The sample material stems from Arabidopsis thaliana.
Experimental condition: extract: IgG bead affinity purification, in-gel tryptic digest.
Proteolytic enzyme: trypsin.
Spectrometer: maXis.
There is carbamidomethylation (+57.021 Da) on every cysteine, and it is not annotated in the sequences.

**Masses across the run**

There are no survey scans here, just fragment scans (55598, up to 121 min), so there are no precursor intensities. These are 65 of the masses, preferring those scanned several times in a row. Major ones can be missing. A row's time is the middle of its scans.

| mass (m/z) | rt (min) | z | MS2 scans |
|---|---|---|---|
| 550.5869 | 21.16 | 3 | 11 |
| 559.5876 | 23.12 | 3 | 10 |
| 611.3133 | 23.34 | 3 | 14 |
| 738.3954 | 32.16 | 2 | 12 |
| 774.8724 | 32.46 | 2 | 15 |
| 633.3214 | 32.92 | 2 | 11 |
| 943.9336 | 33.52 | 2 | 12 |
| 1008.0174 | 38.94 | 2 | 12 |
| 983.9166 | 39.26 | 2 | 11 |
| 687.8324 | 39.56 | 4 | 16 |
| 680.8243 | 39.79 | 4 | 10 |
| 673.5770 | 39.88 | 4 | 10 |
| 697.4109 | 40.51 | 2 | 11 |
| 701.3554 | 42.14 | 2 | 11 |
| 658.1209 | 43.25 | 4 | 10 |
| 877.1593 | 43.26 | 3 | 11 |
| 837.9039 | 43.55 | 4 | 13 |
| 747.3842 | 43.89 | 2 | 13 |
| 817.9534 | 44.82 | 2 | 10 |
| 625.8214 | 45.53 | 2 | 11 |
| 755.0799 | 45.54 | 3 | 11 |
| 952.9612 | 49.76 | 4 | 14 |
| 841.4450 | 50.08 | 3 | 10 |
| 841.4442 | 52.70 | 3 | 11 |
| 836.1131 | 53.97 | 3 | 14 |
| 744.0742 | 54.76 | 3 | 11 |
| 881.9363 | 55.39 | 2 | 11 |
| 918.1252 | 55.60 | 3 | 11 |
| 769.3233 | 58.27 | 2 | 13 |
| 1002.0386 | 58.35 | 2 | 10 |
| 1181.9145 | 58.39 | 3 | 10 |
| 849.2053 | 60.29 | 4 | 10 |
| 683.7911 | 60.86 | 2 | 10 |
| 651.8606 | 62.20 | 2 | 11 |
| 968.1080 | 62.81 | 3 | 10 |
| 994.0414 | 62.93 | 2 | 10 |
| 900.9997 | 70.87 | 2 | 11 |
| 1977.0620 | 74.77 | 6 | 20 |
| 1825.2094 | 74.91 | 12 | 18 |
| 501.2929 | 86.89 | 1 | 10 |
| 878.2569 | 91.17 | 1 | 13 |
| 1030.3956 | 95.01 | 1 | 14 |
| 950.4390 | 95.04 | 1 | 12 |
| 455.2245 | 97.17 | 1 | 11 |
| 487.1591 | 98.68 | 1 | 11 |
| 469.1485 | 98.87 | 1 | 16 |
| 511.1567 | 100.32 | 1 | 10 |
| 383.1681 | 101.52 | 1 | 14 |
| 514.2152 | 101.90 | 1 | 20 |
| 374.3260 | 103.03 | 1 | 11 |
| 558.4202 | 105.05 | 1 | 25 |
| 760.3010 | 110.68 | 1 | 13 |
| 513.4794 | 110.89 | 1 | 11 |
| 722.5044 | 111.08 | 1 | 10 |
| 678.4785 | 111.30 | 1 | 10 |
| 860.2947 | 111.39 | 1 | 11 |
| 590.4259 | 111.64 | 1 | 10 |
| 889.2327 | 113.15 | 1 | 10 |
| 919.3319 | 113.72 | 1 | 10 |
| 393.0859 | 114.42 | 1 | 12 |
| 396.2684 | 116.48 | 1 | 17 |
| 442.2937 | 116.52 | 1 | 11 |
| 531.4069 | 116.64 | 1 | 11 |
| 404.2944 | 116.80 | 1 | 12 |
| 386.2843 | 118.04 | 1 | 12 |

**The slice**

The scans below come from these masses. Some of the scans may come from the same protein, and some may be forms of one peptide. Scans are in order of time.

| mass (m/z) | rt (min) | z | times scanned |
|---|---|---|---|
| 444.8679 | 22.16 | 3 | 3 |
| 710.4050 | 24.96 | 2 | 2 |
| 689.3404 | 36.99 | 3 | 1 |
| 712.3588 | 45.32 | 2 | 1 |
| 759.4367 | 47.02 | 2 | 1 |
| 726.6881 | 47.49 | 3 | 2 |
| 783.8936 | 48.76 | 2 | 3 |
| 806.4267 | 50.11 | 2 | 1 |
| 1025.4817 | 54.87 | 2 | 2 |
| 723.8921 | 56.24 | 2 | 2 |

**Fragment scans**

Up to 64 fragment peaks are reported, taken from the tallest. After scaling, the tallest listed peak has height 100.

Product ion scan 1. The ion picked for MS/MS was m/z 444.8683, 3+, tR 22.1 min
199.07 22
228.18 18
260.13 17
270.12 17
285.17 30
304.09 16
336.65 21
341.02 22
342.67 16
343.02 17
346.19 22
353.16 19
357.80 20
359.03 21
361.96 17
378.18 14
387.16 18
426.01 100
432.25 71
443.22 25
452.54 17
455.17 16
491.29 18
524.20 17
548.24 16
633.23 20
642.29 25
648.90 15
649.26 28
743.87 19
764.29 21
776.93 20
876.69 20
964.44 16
Fragment annotation: y4+ 432.25, y6++ 342.67, b3+ 387.16, b5+ 649.26, b6+ 764.29
Peptide candidates:
1. RDDFDDHGSLR: 0.70
Source protein: FIP1[V]-like protein (FIPS5, F4KDH9), if the peptide is right

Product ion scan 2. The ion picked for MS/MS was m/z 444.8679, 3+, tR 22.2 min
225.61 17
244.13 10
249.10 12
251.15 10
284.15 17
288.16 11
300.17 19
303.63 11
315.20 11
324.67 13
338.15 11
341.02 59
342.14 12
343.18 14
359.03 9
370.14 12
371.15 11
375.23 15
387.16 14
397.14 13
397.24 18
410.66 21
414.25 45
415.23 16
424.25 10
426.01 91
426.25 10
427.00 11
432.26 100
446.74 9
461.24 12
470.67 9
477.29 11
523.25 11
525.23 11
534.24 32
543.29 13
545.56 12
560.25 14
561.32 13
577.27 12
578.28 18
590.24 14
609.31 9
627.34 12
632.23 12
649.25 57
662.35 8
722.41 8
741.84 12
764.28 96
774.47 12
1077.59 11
Fragment annotation: y3+ 375.23, y4+ 432.26, b3+ 387.16, b4+ 534.24, b5+ 649.25, b6+ 764.28, y4-H2O+ 414.25, y4-NH3+ 415.23, b3-NH3+ 370.14, b5-NH3+ 632.23, b8-H2O++ 470.67, int DHGS 397.14
Peptide candidates:
1. RDDFDDHGSLR: 0.99
Source protein: FIP1[V]-like protein (FIPS5, F4KDH9)

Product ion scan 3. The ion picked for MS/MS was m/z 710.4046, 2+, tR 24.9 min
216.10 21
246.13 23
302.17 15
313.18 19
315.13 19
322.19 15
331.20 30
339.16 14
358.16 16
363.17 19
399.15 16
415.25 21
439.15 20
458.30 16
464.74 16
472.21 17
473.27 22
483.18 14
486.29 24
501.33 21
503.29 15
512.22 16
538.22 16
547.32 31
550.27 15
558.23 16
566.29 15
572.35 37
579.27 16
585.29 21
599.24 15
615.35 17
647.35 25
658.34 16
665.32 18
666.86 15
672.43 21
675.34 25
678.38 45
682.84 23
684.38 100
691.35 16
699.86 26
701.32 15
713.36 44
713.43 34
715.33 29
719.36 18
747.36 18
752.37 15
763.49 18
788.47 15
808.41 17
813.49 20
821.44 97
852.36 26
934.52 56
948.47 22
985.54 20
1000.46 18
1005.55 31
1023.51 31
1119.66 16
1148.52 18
Fragment annotation: y5+ 547.32, y6+ 684.38, y7+ 821.44, y8+ 934.52, y9+ 1005.55, y9++ 503.29, b3+ 302.17, b4+ 415.25, b5+ 486.29, int ALH 322.19
Peptide candidates:
1. STLLALHHSATLR: 0.99
Source protein: 26S proteasome non-ATPase regulatory subunit 3 homolog B (RPN3B, Q9LQR8)
Probably mixed in: AVLDEGGSGPGSNGDAAVATRPK/3 at m/z 709.35, with y5+ 572.35, b6+ 585.29, y8+ 813.49, y10+ 985.54

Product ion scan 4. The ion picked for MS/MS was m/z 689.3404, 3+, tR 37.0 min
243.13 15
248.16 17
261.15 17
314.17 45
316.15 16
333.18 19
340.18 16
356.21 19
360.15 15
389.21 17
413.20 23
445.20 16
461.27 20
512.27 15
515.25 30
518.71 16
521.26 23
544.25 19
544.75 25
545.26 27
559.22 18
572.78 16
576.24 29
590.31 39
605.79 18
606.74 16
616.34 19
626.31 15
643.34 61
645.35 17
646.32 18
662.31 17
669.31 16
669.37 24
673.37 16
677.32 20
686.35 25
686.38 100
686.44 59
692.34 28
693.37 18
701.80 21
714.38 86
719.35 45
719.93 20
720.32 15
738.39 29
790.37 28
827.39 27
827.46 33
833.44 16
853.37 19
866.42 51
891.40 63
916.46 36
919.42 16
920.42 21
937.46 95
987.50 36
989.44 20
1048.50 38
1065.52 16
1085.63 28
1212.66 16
Fragment annotation: y6+ 616.34, y9+ 987.50, y15++ 827.39, y17++ 920.42, b9+ 916.46
Peptide candidates:
1. LLGEPDGPHYAHYDLVGGR: 0.90
Source protein: hypothetical protein (At1g15060, A0A384L9K6)
Probably mixed in: YGASGLLAPNVEGK/2 at m/z 688.36, with y3+ 333.18, y6+ 643.34, y7+ 714.38, y8+ 827.46, y13+ 1212.66

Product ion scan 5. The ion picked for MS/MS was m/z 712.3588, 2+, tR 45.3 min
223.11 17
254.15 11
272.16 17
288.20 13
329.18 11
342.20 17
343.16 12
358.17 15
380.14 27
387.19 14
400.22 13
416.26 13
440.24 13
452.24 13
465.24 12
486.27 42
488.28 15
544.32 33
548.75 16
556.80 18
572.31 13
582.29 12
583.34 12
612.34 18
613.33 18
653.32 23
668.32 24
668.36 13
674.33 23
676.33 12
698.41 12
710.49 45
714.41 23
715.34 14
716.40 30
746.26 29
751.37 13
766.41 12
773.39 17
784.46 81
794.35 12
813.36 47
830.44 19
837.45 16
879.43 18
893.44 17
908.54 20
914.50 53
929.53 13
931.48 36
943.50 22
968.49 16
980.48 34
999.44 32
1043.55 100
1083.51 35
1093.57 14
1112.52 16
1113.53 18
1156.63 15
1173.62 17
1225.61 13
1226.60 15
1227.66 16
Fragment annotation: y2+ 288.20, y4+ 488.28, y6+ 716.40, y7+ 830.44, y8+ 931.48, y10+ 1173.62, b3+ 380.14, y3-NH3+ 400.22, a2+ 223.11
Peptide candidates:
1. SYELTNDLAEIR: 0.85
Source protein: 26S proteasome non-ATPase regulatory subunit 3 homolog B (RPN3B, Q9LQR8)

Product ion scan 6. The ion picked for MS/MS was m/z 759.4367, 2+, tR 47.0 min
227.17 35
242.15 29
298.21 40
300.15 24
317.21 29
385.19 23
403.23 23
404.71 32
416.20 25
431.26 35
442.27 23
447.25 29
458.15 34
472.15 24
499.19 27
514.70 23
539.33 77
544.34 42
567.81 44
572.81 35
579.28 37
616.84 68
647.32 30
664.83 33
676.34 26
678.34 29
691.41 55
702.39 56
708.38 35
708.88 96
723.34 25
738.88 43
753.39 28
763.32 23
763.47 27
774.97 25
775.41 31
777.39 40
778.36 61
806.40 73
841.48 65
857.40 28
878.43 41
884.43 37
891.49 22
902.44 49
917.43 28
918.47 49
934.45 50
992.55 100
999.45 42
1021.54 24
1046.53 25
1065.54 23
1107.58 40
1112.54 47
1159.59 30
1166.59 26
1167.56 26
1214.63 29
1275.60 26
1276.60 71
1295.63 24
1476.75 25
Fragment annotation: y9+ 992.55, y10+ 1107.58, b2+ 227.17, b3+ 298.21
Peptide candidates:
1. LLALDPLNDVHVAK: 0.90
Source protein: L-galactono-1,4-lactone dehydrogenase, mitochondrial (GLDH, Q9SU56)

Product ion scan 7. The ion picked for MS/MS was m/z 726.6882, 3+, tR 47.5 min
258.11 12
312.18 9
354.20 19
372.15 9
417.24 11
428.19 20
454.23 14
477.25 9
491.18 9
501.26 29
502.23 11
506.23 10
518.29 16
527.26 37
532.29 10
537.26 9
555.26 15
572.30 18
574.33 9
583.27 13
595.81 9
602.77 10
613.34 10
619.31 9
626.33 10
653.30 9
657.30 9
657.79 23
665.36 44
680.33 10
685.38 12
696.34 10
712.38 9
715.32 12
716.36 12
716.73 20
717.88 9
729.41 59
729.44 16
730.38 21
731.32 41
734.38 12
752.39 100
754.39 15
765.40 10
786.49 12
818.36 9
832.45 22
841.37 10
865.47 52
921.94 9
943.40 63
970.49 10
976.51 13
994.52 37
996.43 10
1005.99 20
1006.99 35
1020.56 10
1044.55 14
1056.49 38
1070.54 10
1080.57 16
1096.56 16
Fragment annotation: y3+ 417.24, y4+ 518.29, y5+ 665.36, y6+ 752.39, y7+ 865.47, y8+ 994.52, b7+ 731.32, b9+ 943.40, b10+ 1056.49, b12++ 657.30, y4-NH3+ 501.26, y6-H2O+ 734.38, y8-H2O+ 976.51, int PDIQ 454.23
Peptide candidates:
1. KSPDSSEPDIQELSFTELR: 0.99
Source protein: L-galactono-1,4-lactone dehydrogenase, mitochondrial (GLDH, Q9SU56)

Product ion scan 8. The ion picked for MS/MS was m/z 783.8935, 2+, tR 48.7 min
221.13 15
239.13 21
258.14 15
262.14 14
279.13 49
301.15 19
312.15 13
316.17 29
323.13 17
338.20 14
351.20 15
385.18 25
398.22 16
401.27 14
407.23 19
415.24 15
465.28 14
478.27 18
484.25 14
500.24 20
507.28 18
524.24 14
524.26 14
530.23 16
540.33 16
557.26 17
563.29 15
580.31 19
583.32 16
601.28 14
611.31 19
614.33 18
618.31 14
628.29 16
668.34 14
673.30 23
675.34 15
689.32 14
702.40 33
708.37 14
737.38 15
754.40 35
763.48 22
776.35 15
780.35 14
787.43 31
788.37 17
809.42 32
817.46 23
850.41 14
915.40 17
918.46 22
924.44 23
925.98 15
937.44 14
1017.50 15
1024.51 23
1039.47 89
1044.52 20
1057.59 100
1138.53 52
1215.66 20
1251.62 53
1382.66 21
Fragment annotation: y4+ 580.31, y5+ 708.37, y6+ 809.42, y7+ 924.44, y8+ 1039.47, y9+ 1138.53, y10+ 1251.62, y11+ 1382.66, b3+ 316.17, y4-NH3+ 563.29, int AMLV 415.24
Peptide candidates:
1. IAMLVDDTQLYER: 0.99
Source protein: hypothetical protein (At1g15060, A0A384L9K6)

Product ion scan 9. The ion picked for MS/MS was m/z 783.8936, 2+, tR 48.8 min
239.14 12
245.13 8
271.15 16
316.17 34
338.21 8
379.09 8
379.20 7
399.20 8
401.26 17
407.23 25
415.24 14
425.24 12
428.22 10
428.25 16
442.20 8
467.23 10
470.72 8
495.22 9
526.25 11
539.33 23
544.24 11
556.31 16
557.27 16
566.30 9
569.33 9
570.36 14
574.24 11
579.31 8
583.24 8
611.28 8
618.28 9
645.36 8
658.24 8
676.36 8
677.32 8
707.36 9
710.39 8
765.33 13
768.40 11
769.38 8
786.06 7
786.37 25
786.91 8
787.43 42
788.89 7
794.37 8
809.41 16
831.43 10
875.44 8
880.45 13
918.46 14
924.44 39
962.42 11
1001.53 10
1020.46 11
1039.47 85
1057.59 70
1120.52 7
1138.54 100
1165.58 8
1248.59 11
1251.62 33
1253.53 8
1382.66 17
Same precursor as scan 8 and at about the same time. Recurring here: that scan's b3+, y6+, y7+, y8+, y9+, y10+ and y11+.
Fragment annotation: y3+ 467.23, y6+ 809.41, y7+ 924.44, y8+ 1039.47, y9+ 1138.54, y10+ 1251.62, y11+ 1382.66, b3+ 316.17, y9-H2O+ 1120.52, int AMLV 415.24
Peptide candidates:
1. IAMLVDDTQLYER: 0.99
Source protein: hypothetical protein (At1g15060, A0A384L9K6)

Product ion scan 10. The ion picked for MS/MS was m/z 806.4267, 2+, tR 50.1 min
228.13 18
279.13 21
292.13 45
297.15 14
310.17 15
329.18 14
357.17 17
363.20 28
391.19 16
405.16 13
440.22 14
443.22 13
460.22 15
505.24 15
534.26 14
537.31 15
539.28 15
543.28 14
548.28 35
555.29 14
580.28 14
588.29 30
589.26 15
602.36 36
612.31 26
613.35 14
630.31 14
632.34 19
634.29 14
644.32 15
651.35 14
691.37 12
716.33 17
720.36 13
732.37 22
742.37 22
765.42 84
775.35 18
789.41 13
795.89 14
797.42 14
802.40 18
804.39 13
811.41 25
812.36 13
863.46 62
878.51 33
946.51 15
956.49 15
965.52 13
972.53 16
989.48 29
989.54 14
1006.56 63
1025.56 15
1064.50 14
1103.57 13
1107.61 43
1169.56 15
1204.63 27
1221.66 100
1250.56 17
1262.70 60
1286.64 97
Fragment annotation: y5+ 602.36, y6+ 765.42, y7+ 878.51, y8+ 1006.56, y9+ 1107.61, y10+ 1221.66, b3+ 292.13, b4+ 391.19, b5+ 505.24, y8-NH3+ 989.54, y10-NH3+ 1204.63, b6-NH3+ 589.26, a4+ 363.20, precursor-H2O++ 797.42, int VNTQ 443.22
Peptide candidates:
1. AGYVNTQLYNSLLR: 0.99
Source protein: Pentatricopeptide repeat-containing protein At4g02820, mitochondrial (At4g02820, Q9SY07)

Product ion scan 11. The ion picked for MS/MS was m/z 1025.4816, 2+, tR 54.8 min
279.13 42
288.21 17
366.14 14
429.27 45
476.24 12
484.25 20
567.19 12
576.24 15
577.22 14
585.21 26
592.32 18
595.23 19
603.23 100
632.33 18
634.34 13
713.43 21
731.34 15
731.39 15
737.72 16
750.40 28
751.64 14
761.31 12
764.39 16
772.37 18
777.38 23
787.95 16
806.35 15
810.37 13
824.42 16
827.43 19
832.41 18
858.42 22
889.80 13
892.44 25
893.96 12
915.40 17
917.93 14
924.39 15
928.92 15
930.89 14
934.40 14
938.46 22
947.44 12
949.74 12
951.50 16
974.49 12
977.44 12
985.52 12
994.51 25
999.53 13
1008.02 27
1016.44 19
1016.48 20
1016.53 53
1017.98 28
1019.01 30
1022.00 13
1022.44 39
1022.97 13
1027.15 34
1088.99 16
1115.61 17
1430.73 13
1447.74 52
Fragment annotation: y8+ 994.51, y12+ 1447.74, y14++ 832.41, b6+ 603.23, y12-NH3+ 1430.73, b6-H2O+ 585.21, precursor-H2O++ 1016.48
Peptide candidates:
1. SPDSSEPDIQELSFTELR: 0.60
Source protein: L-galactono-1,4-lactone dehydrogenase, mitochondrial (GLDH, Q9SU56), if the peptide is right

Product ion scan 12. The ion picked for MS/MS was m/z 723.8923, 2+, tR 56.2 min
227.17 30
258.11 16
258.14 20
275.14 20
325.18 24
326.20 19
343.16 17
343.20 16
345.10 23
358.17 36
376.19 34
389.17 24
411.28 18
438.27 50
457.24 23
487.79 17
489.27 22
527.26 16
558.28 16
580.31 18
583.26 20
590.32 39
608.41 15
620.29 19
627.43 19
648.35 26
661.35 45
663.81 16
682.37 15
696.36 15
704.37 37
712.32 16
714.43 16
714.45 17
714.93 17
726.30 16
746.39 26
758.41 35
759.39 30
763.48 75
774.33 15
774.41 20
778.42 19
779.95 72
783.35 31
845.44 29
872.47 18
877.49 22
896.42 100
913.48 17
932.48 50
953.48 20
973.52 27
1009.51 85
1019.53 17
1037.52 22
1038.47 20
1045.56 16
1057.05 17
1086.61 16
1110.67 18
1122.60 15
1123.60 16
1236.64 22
Fragment annotation: y4+ 583.26, y5+ 712.32, y6+ 783.35, y7+ 896.42, y8+ 1009.51, y9+ 1122.60, y10+ 1236.64, b3+ 325.18, b4+ 438.27, y9+ isotope 1123.60
Peptide candidates:
1. IPNLILAEYMNR: 0.99
Source protein: Pentatricopeptide repeat-containing protein At4g02820, mitochondrial (At4g02820, Q9SY07)

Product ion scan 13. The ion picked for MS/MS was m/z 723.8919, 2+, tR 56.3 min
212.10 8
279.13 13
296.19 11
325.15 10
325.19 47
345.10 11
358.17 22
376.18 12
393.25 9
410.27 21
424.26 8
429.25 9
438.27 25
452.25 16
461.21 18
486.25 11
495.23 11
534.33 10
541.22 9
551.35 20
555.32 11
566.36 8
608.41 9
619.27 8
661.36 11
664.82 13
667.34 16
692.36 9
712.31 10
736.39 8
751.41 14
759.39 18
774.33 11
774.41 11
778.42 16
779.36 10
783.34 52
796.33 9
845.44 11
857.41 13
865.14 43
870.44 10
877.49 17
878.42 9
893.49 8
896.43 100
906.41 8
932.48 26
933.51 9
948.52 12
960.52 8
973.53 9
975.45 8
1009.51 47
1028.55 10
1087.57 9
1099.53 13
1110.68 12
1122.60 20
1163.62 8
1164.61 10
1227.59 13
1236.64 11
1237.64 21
The same precursor as scan 12 and at about the same time. Recurring here: that scan's b3+, b4+, y5+, y6+, y7+, y8+, y9+ and y10+.
Fragment annotation: y5+ 712.31, y6+ 783.34, y7+ 896.43, y8+ 1009.51, y9+ 1122.60, y10+ 1236.64, y11++ 667.34, b3+ 325.19, b4+ 438.27, b5+ 551.35, y7-H2O+ 878.42, b5-NH3+ 534.33, a4+ 410.27
Peptide candidates:
1. IPNLILAEYMNR: 0.99
Source protein: Pentatricopeptide repeat-containing protein At4g02820, mitochondrial (At4g02820, Q9SY07)

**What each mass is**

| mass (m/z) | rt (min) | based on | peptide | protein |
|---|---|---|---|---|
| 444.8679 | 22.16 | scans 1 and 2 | RDDFDDHGSLR | FIPS5 |
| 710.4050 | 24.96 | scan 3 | STLLALHHSATLR | RPN3B |
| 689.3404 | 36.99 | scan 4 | LLGEPDGPHYAHYDLVGGR | hypothetical protein (A0A384L9K6) |
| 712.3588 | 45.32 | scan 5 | SYELTNDLAEIR | RPN3B |
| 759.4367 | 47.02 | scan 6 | LLALDPLNDVHVAK | GLDH |
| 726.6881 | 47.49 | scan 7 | KSPDSSEPDIQELSFTELR | GLDH |
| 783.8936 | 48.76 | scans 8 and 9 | IAMLVDDTQLYER | hypothetical protein (A0A384L9K6) |
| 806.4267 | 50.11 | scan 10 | AGYVNTQLYNSLLR | At4g02820 |
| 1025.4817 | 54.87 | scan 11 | SPDSSEPDIQELSFTELR (uncertain) | GLDH, if the peptide is right |
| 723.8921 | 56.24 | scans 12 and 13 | IPNLILAEYMNR | At4g02820 |

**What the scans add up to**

- Scans 3 and 5: 2 peptides of 26S proteasome non-ATPase regulatory subunit 3 homolog B (RPN3B, Q9LQR8). These scans cover residues 170-194 of its 487 residues.
- Scans 4, 8 and 9: 2 peptides of hypothetical protein (At1g15060, A0A384L9K6). These scans cover residues 245-257 and 540-558 of its 578 residues.
- Scans 6 and 7: 2 peptides of L-galactono-1,4-lactone dehydrogenase, mitochondrial (GLDH, Q9SU56). These scans cover residues 378-396 and 399-412 of its 610 residues. Scan 11 may belong here too.
- Scans 10, 12 and 13: 2 peptides of Pentatricopeptide repeat-containing protein At4g02820, mitochondrial (At4g02820, Q9SY07). These scans cover residues 373-384 and 472-485 of its 532 residues.